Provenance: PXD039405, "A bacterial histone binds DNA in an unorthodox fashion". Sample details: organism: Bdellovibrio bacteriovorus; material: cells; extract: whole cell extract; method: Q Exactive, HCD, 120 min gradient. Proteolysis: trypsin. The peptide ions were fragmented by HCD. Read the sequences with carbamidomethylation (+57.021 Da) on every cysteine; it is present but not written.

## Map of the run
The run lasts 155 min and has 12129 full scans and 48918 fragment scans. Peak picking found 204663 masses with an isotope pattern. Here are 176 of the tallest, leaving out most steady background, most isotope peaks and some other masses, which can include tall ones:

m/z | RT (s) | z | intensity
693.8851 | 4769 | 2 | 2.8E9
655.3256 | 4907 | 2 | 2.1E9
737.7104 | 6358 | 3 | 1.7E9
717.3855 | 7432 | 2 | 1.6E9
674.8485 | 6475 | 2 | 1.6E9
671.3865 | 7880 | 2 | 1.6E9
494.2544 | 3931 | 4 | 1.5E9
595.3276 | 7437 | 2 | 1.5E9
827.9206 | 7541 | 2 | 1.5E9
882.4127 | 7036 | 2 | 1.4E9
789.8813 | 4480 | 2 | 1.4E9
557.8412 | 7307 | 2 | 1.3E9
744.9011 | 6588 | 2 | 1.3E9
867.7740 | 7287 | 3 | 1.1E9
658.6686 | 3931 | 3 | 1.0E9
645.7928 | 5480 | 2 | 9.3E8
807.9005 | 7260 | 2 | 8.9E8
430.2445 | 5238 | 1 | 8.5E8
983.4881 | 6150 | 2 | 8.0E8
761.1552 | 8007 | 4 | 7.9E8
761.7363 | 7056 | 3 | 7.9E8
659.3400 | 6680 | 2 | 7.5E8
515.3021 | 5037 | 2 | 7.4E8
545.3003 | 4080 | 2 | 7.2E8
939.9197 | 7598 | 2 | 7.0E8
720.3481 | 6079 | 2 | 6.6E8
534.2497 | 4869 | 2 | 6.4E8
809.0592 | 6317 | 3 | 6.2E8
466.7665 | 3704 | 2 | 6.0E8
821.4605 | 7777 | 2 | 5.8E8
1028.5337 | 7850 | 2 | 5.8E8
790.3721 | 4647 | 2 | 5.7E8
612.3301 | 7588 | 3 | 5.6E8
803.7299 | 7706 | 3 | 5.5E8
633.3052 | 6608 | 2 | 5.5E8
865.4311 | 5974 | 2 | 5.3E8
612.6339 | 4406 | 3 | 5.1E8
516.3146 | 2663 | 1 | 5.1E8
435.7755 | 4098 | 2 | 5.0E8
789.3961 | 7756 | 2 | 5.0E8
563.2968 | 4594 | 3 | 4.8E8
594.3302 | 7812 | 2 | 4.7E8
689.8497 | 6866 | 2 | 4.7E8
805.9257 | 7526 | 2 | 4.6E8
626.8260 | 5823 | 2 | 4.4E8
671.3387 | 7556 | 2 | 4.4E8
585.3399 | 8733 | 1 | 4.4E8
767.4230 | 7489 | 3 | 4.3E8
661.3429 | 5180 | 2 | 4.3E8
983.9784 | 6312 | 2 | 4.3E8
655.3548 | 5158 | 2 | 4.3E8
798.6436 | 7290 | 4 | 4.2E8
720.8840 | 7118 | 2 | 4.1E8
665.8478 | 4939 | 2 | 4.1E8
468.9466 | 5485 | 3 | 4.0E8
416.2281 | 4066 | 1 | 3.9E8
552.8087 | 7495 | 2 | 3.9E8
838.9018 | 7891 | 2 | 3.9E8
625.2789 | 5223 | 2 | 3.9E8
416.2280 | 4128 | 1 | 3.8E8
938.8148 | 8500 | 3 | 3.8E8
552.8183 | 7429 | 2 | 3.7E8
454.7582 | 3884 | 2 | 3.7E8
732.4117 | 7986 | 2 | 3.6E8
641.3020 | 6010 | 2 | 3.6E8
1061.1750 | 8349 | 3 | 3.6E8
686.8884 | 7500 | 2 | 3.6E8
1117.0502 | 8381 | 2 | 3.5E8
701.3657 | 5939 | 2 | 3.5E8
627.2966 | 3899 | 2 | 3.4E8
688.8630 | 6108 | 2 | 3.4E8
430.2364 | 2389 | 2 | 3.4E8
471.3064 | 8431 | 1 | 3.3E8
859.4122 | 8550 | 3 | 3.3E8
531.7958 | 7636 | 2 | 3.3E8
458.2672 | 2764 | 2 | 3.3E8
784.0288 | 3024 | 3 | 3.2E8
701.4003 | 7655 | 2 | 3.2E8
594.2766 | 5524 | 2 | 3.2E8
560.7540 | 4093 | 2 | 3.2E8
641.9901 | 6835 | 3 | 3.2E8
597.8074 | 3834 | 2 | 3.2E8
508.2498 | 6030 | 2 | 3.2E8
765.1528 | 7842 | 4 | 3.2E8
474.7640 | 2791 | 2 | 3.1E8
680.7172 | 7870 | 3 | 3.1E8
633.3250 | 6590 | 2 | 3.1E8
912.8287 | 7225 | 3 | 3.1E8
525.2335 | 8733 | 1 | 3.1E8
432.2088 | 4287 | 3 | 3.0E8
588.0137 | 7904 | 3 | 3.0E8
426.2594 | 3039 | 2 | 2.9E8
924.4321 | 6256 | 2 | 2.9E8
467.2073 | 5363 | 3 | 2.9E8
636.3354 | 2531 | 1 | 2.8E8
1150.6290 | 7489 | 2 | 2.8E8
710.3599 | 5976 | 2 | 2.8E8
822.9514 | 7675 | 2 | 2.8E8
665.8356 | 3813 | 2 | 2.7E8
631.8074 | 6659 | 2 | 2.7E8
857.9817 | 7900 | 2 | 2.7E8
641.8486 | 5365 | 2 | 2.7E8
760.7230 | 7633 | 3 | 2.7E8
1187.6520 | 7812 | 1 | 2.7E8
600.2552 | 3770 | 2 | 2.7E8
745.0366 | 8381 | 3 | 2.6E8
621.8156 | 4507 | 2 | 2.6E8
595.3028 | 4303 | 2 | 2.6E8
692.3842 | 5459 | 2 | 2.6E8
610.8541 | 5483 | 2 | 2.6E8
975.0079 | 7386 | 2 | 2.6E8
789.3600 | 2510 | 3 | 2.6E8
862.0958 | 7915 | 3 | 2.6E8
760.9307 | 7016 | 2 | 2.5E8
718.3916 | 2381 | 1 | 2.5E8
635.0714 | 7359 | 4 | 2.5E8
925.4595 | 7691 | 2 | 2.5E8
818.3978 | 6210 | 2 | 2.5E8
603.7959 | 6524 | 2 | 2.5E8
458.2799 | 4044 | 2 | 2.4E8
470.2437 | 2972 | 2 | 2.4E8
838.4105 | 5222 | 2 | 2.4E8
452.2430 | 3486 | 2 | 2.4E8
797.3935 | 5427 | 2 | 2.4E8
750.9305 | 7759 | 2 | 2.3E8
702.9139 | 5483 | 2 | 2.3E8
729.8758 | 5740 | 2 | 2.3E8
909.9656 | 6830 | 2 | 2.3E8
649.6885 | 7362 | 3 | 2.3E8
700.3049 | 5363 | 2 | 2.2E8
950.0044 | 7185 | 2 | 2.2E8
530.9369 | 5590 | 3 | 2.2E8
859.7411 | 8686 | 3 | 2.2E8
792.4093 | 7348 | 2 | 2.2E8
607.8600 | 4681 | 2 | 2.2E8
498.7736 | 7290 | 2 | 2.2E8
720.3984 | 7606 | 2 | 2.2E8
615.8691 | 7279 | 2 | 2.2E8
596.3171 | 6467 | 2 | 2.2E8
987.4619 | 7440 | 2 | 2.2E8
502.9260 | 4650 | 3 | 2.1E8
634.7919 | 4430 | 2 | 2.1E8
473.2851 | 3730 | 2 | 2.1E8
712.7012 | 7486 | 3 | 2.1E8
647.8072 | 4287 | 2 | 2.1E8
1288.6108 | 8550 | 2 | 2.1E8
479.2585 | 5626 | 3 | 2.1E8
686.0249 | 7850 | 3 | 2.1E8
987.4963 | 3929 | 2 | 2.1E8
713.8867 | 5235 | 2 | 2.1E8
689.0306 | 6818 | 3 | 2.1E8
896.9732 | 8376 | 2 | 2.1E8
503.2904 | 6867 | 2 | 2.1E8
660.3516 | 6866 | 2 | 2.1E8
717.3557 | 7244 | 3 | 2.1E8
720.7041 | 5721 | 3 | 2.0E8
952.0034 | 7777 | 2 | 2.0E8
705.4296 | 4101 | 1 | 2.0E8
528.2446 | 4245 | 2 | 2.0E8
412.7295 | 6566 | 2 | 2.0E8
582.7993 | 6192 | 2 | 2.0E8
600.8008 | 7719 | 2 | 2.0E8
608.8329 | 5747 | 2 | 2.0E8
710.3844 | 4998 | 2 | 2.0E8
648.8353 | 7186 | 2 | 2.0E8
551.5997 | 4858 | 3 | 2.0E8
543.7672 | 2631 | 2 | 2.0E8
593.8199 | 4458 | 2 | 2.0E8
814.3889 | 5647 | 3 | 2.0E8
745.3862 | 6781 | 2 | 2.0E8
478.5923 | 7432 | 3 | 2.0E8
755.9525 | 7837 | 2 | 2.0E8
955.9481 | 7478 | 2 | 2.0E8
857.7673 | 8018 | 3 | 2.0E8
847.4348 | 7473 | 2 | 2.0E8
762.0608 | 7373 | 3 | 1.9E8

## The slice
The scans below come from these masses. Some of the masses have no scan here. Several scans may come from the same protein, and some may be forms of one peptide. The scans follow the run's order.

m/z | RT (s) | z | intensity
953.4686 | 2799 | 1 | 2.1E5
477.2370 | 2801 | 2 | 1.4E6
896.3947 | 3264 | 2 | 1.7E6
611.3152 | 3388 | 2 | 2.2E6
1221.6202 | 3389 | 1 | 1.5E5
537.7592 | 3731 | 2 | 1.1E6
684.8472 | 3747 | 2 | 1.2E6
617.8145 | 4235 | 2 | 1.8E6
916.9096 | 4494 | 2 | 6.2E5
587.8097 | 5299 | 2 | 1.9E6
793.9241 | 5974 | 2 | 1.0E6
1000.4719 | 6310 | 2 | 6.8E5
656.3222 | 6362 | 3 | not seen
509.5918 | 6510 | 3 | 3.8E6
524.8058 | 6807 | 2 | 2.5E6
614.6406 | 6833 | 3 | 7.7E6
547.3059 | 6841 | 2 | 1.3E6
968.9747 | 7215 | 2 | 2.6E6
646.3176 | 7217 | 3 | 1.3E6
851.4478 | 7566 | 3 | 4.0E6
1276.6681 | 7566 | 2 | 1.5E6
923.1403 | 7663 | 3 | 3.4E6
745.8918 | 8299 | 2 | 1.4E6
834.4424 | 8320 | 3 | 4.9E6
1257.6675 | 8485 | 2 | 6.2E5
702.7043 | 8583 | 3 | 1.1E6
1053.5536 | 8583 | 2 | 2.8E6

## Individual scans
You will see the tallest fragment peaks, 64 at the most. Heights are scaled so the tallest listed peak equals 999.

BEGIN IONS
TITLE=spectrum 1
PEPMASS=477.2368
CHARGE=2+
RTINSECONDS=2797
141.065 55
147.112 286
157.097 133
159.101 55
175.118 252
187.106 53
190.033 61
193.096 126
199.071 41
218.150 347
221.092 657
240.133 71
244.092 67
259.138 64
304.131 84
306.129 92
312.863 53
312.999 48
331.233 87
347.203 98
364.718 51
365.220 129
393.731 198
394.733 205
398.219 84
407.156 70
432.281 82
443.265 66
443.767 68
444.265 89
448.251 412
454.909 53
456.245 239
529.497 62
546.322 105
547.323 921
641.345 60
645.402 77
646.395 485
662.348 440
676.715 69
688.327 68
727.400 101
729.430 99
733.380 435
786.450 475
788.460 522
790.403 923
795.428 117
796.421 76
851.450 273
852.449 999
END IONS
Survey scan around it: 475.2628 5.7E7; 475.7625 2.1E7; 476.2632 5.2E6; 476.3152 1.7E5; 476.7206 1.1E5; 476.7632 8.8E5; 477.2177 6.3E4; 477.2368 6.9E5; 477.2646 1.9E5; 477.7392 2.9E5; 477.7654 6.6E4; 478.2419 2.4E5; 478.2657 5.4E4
Sequence: YGADVTATR
Confidence: 0.99
Peak assignments: y8 790.403; y5 547.323; b2 221.092; y6 662.348; y7 733.380; y4 448.251; y1 175.118; a2 193.096; y3 347.203; b4 407.156; int. GAD 244.092; y2-NH3 259.138

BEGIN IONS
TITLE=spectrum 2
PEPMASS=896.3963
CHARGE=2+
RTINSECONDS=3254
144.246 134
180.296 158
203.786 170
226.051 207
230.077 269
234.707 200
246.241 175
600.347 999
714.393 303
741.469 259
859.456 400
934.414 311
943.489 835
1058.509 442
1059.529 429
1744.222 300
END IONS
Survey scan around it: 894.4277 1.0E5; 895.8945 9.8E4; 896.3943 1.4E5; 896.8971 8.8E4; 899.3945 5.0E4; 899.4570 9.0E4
Sequence: NDETSDADGTANPTAGVR via the M+1 peak
Confidence: 0.90
Peak assignments: y6 600.347; y10 943.489; y11 1058.509; y7 714.393; b2 230.077

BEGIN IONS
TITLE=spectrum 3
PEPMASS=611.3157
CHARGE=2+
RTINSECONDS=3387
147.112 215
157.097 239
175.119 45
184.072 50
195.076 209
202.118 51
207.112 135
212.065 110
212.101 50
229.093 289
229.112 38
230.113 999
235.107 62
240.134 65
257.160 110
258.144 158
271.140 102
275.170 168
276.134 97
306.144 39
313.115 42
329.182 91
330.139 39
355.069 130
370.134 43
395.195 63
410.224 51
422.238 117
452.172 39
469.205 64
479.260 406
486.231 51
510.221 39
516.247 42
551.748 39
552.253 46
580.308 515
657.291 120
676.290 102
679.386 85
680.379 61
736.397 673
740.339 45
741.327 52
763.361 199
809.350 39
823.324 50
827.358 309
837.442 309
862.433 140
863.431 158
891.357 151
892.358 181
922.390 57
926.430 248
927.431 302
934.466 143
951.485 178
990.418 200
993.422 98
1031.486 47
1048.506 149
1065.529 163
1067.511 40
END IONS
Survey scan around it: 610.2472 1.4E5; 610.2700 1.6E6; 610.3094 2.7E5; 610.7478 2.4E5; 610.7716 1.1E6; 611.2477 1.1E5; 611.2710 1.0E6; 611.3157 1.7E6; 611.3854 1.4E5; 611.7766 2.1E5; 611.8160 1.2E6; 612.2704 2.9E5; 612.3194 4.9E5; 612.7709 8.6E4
Sequence: GVNNTGVTGFQK
Confidence: 0.99
Peak assignments: y7 736.397; y5 580.308; y4 479.260; y8 837.442; int. NN 229.093; b2 157.097; y1 147.112; y9 951.485; y2 275.170; y10 1065.529; y2-NH3 258.144; y10-NH3 1048.506; y9-NH3 934.466; y3 422.238; y2-H2O 257.160; b3 271.140; int. FQ 276.134; b5-NH3 469.205; b5 486.231; y8-H2O++ 410.224; int. NNT 330.139; int. TGF 306.144
Probable co-eluting peptide: TQVSM[Oxidation]FDM[Oxidation]TK, charge 2, m/z 610.27; its peaks: b2 230.113; b3 329.182; y3 395.195; y4 510.221; y5 657.291; y7 891.357; y8 990.418

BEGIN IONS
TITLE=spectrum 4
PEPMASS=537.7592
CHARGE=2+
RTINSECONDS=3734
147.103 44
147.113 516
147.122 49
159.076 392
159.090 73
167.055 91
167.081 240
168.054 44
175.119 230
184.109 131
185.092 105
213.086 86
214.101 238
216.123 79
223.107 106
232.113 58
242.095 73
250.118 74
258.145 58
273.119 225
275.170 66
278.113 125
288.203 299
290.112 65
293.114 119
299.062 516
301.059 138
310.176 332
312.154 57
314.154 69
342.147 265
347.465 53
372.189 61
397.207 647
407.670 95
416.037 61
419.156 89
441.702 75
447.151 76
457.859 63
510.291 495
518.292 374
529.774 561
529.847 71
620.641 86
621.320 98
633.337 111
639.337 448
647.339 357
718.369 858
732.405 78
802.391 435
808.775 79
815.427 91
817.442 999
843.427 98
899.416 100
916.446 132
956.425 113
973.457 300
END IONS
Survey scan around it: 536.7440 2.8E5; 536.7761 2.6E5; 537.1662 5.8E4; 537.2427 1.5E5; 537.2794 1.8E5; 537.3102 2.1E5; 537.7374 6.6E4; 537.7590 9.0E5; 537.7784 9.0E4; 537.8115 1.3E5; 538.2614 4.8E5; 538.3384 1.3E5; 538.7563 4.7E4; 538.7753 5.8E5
Sequence: TGNYELSYK
Confidence: 0.99
Peak assignments: y3 397.207; y1 147.113; y4 510.291; y5 639.337; y6 802.391; b2 159.076; y2 310.176; y8 973.457; b3 273.119; y7 916.446; y8-NH3 956.425; y7-NH3 899.416; y5-H2O 621.320; b4-NH3 419.156

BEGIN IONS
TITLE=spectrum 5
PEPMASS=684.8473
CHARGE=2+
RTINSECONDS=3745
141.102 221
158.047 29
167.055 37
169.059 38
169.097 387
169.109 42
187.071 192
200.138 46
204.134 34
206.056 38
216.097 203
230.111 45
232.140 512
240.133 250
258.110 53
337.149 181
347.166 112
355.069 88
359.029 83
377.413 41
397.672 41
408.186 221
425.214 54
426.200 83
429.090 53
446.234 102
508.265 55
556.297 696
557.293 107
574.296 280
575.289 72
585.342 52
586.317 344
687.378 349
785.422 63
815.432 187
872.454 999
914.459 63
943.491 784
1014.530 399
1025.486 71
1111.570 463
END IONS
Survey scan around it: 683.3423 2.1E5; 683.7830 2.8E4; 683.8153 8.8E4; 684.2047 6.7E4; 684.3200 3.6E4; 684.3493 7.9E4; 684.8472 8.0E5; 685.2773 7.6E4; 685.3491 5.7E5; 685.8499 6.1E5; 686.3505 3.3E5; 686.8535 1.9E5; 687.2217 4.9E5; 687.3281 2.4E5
Sequence: EGAPAAGQIQVDGR
Confidence: 0.99
Peak assignments: y8 872.454; y9 943.491; y11++ 556.297; y2 232.140; y11 1111.570; y10 1014.530; int. AP 169.097; y6 687.378; y5 574.296; int. APA 240.133; b5-H2O 408.186; int. AP-CO 141.102; b2 187.071; y7 815.432; b4-H2O 337.149; y3 347.166; y4 446.234; b5 426.200; int. PAAGQ 425.214; b3 258.110; a3 230.111; b2-H2O 169.059

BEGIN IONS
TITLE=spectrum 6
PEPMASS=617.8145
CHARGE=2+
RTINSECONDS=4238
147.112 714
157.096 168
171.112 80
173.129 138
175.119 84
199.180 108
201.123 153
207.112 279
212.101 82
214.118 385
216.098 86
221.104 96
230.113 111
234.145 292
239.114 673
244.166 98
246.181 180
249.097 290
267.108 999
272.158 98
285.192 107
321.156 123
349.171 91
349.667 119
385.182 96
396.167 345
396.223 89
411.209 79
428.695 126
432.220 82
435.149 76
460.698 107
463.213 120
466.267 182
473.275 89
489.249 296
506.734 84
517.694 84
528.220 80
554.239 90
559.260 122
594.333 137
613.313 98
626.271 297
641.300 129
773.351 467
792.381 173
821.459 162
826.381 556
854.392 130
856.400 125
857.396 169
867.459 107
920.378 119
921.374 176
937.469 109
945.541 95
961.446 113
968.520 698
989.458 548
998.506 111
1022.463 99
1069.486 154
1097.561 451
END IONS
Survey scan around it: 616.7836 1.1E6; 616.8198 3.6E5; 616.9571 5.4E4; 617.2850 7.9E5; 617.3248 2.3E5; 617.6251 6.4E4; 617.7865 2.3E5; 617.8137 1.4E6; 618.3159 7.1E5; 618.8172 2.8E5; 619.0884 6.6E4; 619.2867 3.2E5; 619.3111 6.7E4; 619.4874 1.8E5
Sequence: HEFNLGAGYVK
Confidence: 0.99
Peak assignments: b2 267.108; y1 147.112; y9 968.520; a2 239.114; b8 826.381; b9 989.458; y10 1097.561; b3-H2O 396.167; b2-H2O 249.097; y4 466.267; y2 246.181; y8 821.459; y6 594.333; b5 641.300; b5++ 321.156; b6++ 349.667; a5 613.313; b7++ 385.182; int. LG 171.112; b4 528.220
Probable co-eluting peptide: VGGVM[Oxidation]FYNDSK, charge 2, m/z 616.78; its peaks: b2 157.096; b3 214.118; y2 234.145; y3 349.171; y4 463.213; y6 773.351; y7 920.378

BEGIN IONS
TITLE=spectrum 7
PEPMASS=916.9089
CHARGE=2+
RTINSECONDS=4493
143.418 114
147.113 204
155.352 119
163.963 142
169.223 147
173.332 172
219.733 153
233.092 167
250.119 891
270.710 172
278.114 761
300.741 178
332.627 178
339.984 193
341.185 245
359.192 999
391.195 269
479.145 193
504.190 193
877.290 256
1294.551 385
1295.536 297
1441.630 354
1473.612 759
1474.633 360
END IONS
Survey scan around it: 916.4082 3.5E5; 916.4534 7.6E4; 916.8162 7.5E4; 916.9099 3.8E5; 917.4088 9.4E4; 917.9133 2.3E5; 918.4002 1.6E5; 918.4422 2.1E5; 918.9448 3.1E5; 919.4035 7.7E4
Sequence: unassigned

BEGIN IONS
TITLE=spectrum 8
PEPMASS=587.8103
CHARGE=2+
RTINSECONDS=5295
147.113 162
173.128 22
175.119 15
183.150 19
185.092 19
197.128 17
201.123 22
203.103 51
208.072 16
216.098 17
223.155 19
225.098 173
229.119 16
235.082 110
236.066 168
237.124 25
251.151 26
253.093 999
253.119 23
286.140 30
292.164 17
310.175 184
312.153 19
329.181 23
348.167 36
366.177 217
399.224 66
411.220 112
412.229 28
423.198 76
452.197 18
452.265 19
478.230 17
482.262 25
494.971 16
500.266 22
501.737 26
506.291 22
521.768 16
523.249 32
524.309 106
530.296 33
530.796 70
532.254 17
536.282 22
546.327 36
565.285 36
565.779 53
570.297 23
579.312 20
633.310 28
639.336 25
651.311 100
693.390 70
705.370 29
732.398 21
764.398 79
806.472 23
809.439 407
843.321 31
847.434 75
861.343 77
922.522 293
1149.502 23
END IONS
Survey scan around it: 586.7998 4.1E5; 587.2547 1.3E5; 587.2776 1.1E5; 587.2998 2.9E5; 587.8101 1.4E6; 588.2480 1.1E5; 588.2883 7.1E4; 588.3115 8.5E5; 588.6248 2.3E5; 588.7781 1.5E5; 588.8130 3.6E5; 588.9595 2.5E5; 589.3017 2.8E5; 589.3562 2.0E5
Sequence: DHLGLDLTYK
Confidence: 0.99
Peak assignments: b2 253.093; y7 809.439; y8 922.522; b3 366.177; y2 310.175; a2 225.098; y1 147.113; y3 411.220; b2-H2O 235.082; y4 524.309; b6 651.311; b7 764.398; b4 423.198; b8-H2O 847.434; int. LGLD 399.224; b3-H2O 348.167; y9++ 530.296; int. GLD 286.140; int. HL 251.151; y5 639.336; b5 536.282; int. LD-CO 201.123; int. HL-CO 223.155; y2-H2O 292.164; int. LD 229.119

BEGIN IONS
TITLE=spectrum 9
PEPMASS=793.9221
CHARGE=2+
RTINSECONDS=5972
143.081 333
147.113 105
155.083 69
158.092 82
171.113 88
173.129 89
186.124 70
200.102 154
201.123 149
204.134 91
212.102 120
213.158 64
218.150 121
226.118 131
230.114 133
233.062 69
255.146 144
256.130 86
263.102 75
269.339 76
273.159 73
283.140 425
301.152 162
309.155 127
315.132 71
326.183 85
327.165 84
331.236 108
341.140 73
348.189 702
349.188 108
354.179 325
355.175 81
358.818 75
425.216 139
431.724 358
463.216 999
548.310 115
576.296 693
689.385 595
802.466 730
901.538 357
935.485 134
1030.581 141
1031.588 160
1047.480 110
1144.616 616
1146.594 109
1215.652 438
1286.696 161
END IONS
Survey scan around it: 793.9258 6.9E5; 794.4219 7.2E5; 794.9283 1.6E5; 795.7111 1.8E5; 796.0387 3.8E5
Sequence: AAGTAANEVLLLDGSGK
Confidence: 0.99
Peak assignments: y5 463.216; y8 802.466; y4 348.189; y6 576.296; y11 1144.616; y7 689.385; y12 1215.652; b4-H2O 283.140; y9 901.538; b2 143.081; b5-H2O 354.179; b4 301.152; y13 1286.696; y10 M+1 1031.588; b3 200.102; y10 1030.581; b6-H2O 425.216; int. AGT 230.114; int. AGT-H2O 212.102; y1 147.113; y2 204.134; y3-H2O 273.159; int. ANE 315.132; y2-H2O 186.124; int. VL 213.158

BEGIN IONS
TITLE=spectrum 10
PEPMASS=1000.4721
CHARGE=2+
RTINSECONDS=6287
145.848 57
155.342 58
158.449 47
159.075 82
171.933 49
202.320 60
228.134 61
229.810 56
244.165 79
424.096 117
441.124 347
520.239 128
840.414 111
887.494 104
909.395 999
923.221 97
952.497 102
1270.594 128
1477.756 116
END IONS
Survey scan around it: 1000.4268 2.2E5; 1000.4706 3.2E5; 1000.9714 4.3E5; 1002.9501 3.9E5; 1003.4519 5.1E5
Sequence: SAASANLDVYVPYEGSDGGK
Confidence: 0.60
Peak assignments: y9 909.395; y12 1270.594; y6 520.239; b2 159.075; int. NL 228.134

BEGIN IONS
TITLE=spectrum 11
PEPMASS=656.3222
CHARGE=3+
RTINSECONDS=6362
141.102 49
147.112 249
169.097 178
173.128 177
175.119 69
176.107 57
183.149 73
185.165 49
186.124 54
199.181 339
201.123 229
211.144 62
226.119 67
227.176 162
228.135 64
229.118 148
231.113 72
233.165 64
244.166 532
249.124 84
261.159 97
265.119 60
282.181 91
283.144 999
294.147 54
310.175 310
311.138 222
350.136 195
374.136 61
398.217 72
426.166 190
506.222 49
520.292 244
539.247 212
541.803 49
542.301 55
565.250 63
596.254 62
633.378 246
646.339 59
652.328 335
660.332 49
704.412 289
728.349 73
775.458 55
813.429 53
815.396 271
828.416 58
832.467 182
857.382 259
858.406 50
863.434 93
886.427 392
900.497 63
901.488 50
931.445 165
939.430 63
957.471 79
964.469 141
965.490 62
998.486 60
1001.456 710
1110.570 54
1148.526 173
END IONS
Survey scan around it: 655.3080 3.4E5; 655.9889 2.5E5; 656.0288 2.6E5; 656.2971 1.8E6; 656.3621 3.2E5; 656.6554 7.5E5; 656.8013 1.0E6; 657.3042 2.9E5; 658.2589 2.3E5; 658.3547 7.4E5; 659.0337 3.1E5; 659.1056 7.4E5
Sequence: LFHASDADYNGAALMLTR via the M+1 peak
Confidence: 0.98
Peak assignments: y6 704.412; b8 857.382; y5 633.378; y4 520.292; y8 832.467; b2 261.159; b3 398.217; y1 175.119; a2 233.165; b11++ 596.254; y7 775.458; y3-H2O++ 186.124

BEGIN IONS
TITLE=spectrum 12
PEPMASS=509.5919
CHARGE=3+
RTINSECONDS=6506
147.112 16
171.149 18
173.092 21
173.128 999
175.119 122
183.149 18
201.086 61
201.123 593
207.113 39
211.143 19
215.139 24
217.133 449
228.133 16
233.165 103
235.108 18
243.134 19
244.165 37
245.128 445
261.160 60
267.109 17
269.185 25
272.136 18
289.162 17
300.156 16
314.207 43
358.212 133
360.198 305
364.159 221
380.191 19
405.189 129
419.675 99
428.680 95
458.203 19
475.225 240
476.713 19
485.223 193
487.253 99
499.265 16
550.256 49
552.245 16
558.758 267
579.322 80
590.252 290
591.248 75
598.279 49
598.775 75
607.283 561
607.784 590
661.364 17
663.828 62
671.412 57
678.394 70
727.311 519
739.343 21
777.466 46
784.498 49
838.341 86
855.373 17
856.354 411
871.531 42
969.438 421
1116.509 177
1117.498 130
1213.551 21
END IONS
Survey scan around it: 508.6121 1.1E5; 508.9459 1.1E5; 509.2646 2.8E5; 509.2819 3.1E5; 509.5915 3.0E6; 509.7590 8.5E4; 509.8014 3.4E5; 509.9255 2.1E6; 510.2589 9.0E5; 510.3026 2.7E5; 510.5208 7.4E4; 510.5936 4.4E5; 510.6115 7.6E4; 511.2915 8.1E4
Sequence: no peptide assigned

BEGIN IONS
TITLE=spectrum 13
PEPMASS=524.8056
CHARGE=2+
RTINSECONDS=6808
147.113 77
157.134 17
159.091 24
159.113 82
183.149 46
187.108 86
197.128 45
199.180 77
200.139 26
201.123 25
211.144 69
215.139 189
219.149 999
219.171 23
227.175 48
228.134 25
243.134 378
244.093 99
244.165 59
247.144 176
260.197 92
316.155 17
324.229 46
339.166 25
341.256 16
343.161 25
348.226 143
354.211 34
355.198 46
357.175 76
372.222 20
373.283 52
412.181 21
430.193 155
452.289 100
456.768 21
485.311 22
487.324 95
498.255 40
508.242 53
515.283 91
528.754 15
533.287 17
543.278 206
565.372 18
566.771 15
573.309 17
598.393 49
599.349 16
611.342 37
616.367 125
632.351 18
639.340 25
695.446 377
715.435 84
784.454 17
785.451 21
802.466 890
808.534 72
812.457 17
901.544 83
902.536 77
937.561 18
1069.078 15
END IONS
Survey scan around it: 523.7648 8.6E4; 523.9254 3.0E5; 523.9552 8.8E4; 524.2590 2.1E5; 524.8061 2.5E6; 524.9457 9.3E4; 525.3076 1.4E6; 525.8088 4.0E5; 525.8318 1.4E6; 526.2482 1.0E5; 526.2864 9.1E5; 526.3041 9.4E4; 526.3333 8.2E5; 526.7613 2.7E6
Sequence: FVSVENLLK
Confidence: 0.99
Peak assignments: a2 219.149; y7 802.466; b2 247.144; int. SVEN 430.193; y5 616.367; int. EN 244.093; y4 487.324; y2 260.197; int. VS 187.108; y6 715.435; y8 901.544; int. VS-CO 159.113; y1 147.113; int. LL-CO 199.180; int. ENL 357.175; y4++ 244.165; y3 373.283; int. LL 227.175; int. NL-CO 200.139; int. VEN 343.161; int. NL 228.134; int. ENL-H2O 339.166; y7-H2O 784.454

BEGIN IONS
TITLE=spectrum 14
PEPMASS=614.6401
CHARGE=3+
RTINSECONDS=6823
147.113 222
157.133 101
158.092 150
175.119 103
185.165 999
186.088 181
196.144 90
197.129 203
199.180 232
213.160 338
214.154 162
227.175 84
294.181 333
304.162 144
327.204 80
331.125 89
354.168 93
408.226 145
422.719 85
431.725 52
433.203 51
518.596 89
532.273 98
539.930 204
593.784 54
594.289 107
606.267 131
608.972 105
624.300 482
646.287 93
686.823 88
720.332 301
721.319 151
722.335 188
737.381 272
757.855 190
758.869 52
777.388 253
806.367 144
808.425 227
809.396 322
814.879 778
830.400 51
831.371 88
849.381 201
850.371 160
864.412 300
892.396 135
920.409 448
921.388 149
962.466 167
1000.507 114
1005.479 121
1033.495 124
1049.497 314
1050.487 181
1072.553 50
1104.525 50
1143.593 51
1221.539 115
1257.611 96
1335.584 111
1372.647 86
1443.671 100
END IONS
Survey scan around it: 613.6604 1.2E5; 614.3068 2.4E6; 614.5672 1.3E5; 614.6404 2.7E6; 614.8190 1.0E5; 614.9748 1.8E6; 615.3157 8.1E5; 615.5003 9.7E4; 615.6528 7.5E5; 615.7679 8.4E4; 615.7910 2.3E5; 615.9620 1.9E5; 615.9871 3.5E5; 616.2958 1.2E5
Sequence: QLEALTHSLEGMVEER
Confidence: 0.99
Peak assignments: y9 1049.497; y6 720.332; y7 849.381; y8 962.466; a2 214.154; y1-NH3 158.092; y2 304.162; precursor-NH3+++ 608.972; y1 175.119; y4 532.273; b3-NH3 354.168; y5-NH3 646.287; y7-H2O 831.371; y10++ 593.784; b8-H2O++ 431.725; y3 433.203

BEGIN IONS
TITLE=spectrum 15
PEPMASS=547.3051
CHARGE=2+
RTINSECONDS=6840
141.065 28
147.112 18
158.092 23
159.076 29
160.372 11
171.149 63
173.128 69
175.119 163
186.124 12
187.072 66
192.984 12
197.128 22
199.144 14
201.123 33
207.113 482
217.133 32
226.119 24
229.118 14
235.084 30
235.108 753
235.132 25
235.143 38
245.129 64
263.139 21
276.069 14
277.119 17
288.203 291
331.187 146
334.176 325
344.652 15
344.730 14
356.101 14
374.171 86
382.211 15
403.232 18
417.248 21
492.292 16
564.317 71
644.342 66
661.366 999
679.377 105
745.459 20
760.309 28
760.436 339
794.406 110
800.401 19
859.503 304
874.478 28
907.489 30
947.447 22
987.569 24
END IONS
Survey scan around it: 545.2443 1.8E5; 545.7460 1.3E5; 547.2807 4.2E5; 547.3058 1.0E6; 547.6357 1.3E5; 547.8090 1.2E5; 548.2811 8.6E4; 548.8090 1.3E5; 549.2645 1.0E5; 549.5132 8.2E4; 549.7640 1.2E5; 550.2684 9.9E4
Sequence: AYVVPFELR
Confidence: 0.99
Peak assignments: y5 661.366; b2 235.108; a2 207.113; y6 760.436; b3 334.176; y7 859.503; y2 288.203; y1 175.119; y5++ 331.187; int. PFE 374.171; y4 564.317; y5-NH3 644.342; int. PF 245.129; int. VV-CO 171.149; int. YV-CO 235.143; int. PF-CO 217.133; y1-NH3 158.092; int. VP 197.128; int. YV 263.139; y3 417.248; int. FE 277.119; int. VV 199.144
Probable co-eluting peptide: GELDYLDLR, charge 2, m/z 547.28; its peaks: b2 187.072; y3 403.232; y5 679.377; y6 794.406; y7 907.489

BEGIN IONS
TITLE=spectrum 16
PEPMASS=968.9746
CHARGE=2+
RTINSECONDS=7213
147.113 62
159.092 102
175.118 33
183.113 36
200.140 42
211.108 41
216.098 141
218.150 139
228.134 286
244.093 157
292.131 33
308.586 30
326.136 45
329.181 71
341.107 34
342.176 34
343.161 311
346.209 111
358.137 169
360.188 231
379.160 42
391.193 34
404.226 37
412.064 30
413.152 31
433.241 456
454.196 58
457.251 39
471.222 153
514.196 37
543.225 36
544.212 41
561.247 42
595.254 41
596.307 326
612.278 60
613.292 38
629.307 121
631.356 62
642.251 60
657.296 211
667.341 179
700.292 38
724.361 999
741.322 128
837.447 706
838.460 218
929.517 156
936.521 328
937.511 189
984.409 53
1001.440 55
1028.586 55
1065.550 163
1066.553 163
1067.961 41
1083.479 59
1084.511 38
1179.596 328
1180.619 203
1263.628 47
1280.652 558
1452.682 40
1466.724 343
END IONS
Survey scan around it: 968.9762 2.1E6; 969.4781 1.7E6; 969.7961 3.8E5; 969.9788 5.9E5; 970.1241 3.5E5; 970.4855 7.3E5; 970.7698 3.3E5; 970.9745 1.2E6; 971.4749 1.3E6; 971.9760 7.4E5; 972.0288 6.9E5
Sequence: LNDQWTNEVIGAYSQAK
Confidence: 0.99
Peak assignments: y7 724.361; y8 837.447; y12 1280.652; y4 433.241; y13 1466.724; y11 1179.596; y9 936.521; y5 596.307; b3 343.161; b2 228.134; b5 657.296; y6 667.341; int. NDQ 358.137; y10 M+1 1066.553; y10 1065.550; int. DQ 244.093; b4 471.222; int. TN 216.098; y2 218.150; b6-NH3 741.322; a5 629.307; y3 346.209; imm W 159.092; y3-NH3 329.181; y1 147.113; b9-NH3 1083.479; b4-NH3 454.196; b8 1001.440; b8-NH3 984.409; y12-NH3 1263.628; b3-NH3 326.136; a2 200.140; int. YSQ 379.160; int. NDQW 544.212; b2-NH3 211.108; int. GAY 292.131

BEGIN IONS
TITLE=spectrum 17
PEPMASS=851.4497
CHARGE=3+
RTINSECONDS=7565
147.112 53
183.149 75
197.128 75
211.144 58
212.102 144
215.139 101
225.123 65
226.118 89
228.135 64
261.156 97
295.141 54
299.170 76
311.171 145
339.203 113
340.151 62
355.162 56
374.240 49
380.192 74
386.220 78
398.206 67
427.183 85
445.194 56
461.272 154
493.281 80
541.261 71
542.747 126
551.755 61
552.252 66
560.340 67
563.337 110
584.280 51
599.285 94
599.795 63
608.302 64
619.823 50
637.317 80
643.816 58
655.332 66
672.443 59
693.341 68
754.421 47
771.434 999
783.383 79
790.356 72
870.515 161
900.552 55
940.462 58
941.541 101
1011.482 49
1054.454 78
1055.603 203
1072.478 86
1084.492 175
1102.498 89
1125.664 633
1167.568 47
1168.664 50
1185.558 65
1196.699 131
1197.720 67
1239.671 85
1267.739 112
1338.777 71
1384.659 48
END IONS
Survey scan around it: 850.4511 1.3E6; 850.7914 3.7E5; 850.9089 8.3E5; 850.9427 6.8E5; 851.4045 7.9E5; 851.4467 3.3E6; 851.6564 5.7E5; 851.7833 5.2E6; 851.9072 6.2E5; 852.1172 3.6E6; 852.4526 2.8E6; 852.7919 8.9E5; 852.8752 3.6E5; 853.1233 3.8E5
Sequence: ELDSPIQSDSIQALNAVPNVSINK
Confidence: 0.90
Peak assignments: y7 771.434; y8 870.515; y4 461.272; int. VPN 311.171; int. PN 212.102; int. PIQ 339.203; a2 215.139; y9 941.541; y2 261.156; b10 1072.478; b4-H2O 427.183; b6-H2O 637.317; b7 783.383; b10-H2O 1054.454; y7++ 386.220; int. ALN 299.170; int. PI-CO 183.149; int. VP 197.128; int. PIQSD 541.261; y5 560.340; int. PNVS 398.206; b6 655.332; b2-H2O 225.123; b11 1185.558; int. LN 228.135; b3-H2O 340.151; int. PI 211.144; b4 445.194; y1 147.112; y11 1168.664; y3 374.240; b13 1384.659; b11-H2O 1167.568; y7-NH3 754.421

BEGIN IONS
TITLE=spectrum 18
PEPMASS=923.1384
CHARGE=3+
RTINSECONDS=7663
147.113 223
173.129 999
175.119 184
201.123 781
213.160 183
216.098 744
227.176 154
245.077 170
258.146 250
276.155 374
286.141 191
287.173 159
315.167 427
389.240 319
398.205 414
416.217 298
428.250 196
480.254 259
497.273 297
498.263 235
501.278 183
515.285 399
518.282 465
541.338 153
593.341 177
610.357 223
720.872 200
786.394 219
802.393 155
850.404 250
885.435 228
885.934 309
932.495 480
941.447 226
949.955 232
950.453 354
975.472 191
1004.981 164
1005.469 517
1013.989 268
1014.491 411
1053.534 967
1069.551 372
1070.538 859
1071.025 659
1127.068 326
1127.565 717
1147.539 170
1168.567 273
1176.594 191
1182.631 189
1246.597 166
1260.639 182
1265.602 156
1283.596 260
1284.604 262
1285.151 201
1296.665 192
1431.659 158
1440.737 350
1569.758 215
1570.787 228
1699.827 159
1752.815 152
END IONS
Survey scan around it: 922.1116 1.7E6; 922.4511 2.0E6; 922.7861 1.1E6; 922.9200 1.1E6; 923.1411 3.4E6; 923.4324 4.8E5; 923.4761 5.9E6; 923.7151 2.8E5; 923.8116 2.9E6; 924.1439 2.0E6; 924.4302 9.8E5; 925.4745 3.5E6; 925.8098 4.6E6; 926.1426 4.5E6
Sequence: SLSQVLLQEAEEGSNLHSDLVEIEK
Confidence: 0.99
Peak assignments: a2 173.129; y19++ 1070.538; b2 201.123; int. SQ 216.098; y20++ M+1 1127.565; y18-NH3++ 1005.469; y8 932.495; y4 518.282; int. SQV 315.167; b4-H2O 398.205; y18++ M+1 1014.491; b5 515.285; y2 276.155; y9 1069.551; y17++ M+1 950.453; y13 1440.737; y20++ 1127.068; y3 389.240; y16++ M+1 885.934; b4 416.217; b5-H2O 497.273; y18++ 1013.989; y2-H2O 258.146; b5-NH3 498.263; y17++ 949.955; y16++ 885.435; y17-NH3++ 941.447; b6-H2O 610.357; y1 147.113; y14 1569.758; y13++ 720.872; int. LSQV 428.250; y11 1296.665; y21++ 1176.594; y10 1182.631; int. VL 213.160; y18-H2O++ 1004.981; int. LL 227.176; y16-NH3 1752.815
Probable co-eluting peptide: AVDEFDDPEYALSFAR, charge 2, m/z 922.92; its peaks: y1 175.119; b3 286.141; y4 480.254; y5 593.341; y9 1053.534; y10 1168.567; y11 1283.596

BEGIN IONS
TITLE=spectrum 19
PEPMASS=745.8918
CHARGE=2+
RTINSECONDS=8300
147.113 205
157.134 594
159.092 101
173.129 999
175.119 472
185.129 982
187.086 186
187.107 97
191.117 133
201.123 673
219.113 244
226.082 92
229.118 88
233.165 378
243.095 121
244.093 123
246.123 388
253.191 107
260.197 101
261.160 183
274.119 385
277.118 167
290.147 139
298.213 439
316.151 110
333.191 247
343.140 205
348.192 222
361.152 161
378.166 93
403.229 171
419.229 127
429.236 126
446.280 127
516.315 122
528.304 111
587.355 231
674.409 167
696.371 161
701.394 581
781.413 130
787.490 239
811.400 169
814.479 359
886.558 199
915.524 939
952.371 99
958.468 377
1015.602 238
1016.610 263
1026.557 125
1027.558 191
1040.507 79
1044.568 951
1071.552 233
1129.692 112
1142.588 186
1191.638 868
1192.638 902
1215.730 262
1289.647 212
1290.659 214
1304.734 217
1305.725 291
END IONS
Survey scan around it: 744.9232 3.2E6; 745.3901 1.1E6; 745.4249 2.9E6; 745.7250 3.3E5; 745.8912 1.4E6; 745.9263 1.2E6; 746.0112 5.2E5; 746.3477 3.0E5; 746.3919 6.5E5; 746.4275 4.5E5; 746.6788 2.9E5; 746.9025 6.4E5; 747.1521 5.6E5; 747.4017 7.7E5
Sequence: TVFALFDSYLWK via the M+1 peak
Confidence: 0.99
Peak assignments: a2 173.129; b2 201.123; y7 958.468; y2 333.191; y8 1071.552; b3 348.192; y10 M+1 1290.659; y10 1289.647; y1 147.113; y9 1142.588; y6 811.400; y5 696.371; y3 446.280; b4 419.229; imm W 159.092

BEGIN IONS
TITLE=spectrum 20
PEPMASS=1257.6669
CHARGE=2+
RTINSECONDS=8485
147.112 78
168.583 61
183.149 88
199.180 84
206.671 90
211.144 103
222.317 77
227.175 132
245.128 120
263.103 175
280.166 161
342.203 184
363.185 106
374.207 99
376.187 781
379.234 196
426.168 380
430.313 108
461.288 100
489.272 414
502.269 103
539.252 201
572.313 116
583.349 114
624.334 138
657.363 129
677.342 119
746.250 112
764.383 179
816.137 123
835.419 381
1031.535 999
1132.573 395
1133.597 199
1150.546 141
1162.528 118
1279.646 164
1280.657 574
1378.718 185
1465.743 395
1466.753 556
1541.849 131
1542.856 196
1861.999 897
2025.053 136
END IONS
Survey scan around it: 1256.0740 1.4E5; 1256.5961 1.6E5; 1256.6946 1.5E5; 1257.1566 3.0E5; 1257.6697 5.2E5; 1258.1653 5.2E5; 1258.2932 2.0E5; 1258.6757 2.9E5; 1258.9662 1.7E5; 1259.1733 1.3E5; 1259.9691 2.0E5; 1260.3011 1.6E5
Sequence: FDILYPLSVSVFTPVASSQVTDK via the M+1 peak
Confidence: 0.99
Peak assignments: y10 1031.535; y18 1861.999; b3 376.187; y12 M+1 1280.657; y14 M+1 1466.753; b4 489.272; y11 1132.573; y14 1465.743; y8 835.419; y13 1378.718; int. DIL 342.203; y7 764.383; b2 263.103; y12 1279.646; y19 2025.053; int. IL 227.175; y6 677.342; y5-H2O 572.313; y3 363.185; int. PL 211.144; int. LYP 374.207; int. PL-CO 183.149; int. IL-CO 199.180; y1 147.112

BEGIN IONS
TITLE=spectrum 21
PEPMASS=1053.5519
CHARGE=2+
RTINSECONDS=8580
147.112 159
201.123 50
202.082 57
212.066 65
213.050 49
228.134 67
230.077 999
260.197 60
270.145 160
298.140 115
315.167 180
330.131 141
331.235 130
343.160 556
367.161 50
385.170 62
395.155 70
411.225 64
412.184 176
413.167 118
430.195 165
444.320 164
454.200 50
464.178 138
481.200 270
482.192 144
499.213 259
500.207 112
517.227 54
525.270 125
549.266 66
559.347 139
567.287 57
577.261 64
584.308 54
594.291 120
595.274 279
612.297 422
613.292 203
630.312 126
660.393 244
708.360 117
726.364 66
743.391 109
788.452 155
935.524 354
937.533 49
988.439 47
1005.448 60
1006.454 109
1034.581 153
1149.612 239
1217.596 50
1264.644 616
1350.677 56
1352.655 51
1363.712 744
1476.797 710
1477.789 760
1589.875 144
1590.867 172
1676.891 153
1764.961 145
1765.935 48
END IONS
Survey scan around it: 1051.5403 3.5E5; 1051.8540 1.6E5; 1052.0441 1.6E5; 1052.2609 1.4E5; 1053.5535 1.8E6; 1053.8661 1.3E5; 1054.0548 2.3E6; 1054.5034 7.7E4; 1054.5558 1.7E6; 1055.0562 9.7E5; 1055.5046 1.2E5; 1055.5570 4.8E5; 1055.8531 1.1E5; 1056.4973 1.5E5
Sequence: DNLSSILVDDVFQTDLAIK
Confidence: 0.99
Peak assignments: b2 230.077; y13 M+1 1477.789; y12 1363.712; y13 1476.797; y11 1264.644; b3 343.160; b6-H2O 612.297; y8 935.524; b5-H2O 499.213; y6 660.393; y10 1149.612; b6-NH3 613.292; a3 315.167; b4-H2O 412.184; y14 M+1 1590.867; b4 430.195; y4 444.320; y1 147.112; y7 788.452; y15 1676.891; y9 1034.581; y14 1589.875; int. VDD 330.131; y5 559.347; y3 331.235; b6 630.312; b4-NH3 413.167; b7 743.391; int. NL 228.134; b7-NH3 726.364; b2-H2O 212.066; y2 260.197; a2 202.082; b5 517.227; int. LS 201.123; b2-NH3 213.050

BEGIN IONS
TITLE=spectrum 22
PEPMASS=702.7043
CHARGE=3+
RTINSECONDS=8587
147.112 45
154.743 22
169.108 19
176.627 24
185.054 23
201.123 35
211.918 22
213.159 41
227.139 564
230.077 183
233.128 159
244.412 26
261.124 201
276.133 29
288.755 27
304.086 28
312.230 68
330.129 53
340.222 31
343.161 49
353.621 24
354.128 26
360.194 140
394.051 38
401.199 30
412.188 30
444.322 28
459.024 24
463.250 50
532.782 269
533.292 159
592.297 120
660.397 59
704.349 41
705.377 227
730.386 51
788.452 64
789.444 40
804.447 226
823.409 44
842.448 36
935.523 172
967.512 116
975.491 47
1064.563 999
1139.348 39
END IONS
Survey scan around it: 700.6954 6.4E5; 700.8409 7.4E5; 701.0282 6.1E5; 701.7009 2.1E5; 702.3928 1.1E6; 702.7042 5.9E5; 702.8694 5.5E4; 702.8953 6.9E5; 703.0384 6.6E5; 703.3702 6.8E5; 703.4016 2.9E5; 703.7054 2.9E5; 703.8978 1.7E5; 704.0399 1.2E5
Same neutral mass as scan 21, in a different charge state and at about the same time. Shared peaks include that scan's b2, b3, y1, y4, y6, y7 and y8.
Sequence: DNLSSILVDDVFQTDLAIK
Confidence: 0.90
Peak assignments: b2 230.077; y8 935.523; y7 788.452; y6 660.397; y13-NH3++ 730.386; b3 343.161; y1 147.112; b8 842.448; b4-H2O 412.188; y4 444.322

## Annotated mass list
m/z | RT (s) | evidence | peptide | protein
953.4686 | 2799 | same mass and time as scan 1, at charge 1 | YGADVTATR | TonB-dependent receptor (Q6MMQ4)
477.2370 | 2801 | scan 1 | YGADVTATR | TonB-dependent receptor (Q6MMQ4)
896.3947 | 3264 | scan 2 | NDETSDADGTANPTAGVR via the M+1 peak | TonB-dependent receptor (Q6MMQ4)
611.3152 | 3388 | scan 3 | GVNNTGVTGFQK | TonB-dependent receptor (Q6MMQ4)
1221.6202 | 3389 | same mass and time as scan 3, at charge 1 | GVNNTGVTGFQK | TonB-dependent receptor (Q6MMQ4)
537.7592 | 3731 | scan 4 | TGNYELSYK | TonB-dependent receptor (Q6MMQ4)
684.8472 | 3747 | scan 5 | EGAPAAGQIQVDGR | histidine kinase (Q6MQ63)
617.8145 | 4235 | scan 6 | HEFNLGAGYVK | TonB-dependent receptor (Q6MMQ4)
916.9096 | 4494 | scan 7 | unknown | -
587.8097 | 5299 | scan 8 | DHLGLDLTYK | TonB-dependent receptor (Q6MMQ4)
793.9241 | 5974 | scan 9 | AAGTAANEVLLLDGSGK | Peptidase S74 domain-containing protein (Q6MLC4)
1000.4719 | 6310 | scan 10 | SAASANLDVYVPYEGSDGGK (uncertain) | Peptidase S74 domain-containing protein (Q6MLC4), if the peptide is right
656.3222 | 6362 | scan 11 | LFHASDADYNGAALMLTR via the M+1 peak | Peptidase S74 domain-containing protein (Q6MLC4)
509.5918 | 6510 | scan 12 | unknown | -
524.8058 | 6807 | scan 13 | FVSVENLLK | TonB-dependent receptor (Q6MMQ4)
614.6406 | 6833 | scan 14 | QLEALTHSLEGMVEER | histidine kinase (Q6MQ63)
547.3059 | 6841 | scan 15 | AYVVPFELR | histidine kinase (Q6MQ63)
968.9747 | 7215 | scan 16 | LNDQWTNEVIGAYSQAK | TonB-dependent receptor (Q6MMQ4)
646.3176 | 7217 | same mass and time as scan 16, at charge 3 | LNDQWTNEVIGAYSQAK | TonB-dependent receptor (Q6MMQ4)
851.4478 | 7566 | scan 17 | ELDSPIQSDSIQALNAVPNVSINK | TonB-dependent receptor (Q6MMQ4)
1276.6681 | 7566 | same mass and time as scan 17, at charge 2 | ELDSPIQSDSIQALNAVPNVSINK | TonB-dependent receptor (Q6MMQ4)
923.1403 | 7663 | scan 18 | SLSQVLLQEAEEGSNLHSDLVEIEK | histidine kinase (Q6MQ63)
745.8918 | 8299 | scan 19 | TVFALFDSYLWK via the M+1 peak | TonB-dependent receptor (Q6MMQ4)
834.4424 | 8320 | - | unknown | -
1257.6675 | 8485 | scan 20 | FDILYPLSVSVFTPVASSQVTDK via the M+1 peak | TonB-dependent receptor (Q6MMQ4)
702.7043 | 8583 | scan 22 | DNLSSILVDDVFQTDLAIK | TonB-dependent receptor (Q6MMQ4)
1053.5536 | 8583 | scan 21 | DNLSSILVDDVFQTDLAIK | TonB-dependent receptor (Q6MMQ4)

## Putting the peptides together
- Scans 1, 2, 3, 4, 6, 8, 13, 16, 17, 19, 20, 21 and 22: 12 peptides of TonB-dependent receptor (Bd1572, Q6MMQ4). These scans cover residues 61-84, 93-123, 226-235, 291-325, 333-341, 366-388, 391-402, 422-430, 507-515 and 573-583 of its 709 residues.
- Scans 5, 14, 15 and 18: 4 peptides of histidine kinase (Bd0620, Q6MQ63). These scans cover residues 114-129, 241-249, 366-379 and 445-469 of its 640 residues.
- Scans 9 and 11: 2 peptides of Peptidase S74 domain-containing protein (Bd2088, Q6MLC4). These scans cover residues 603-619 and 760-777 of its 1258 residues. Scan 10 may belong here too.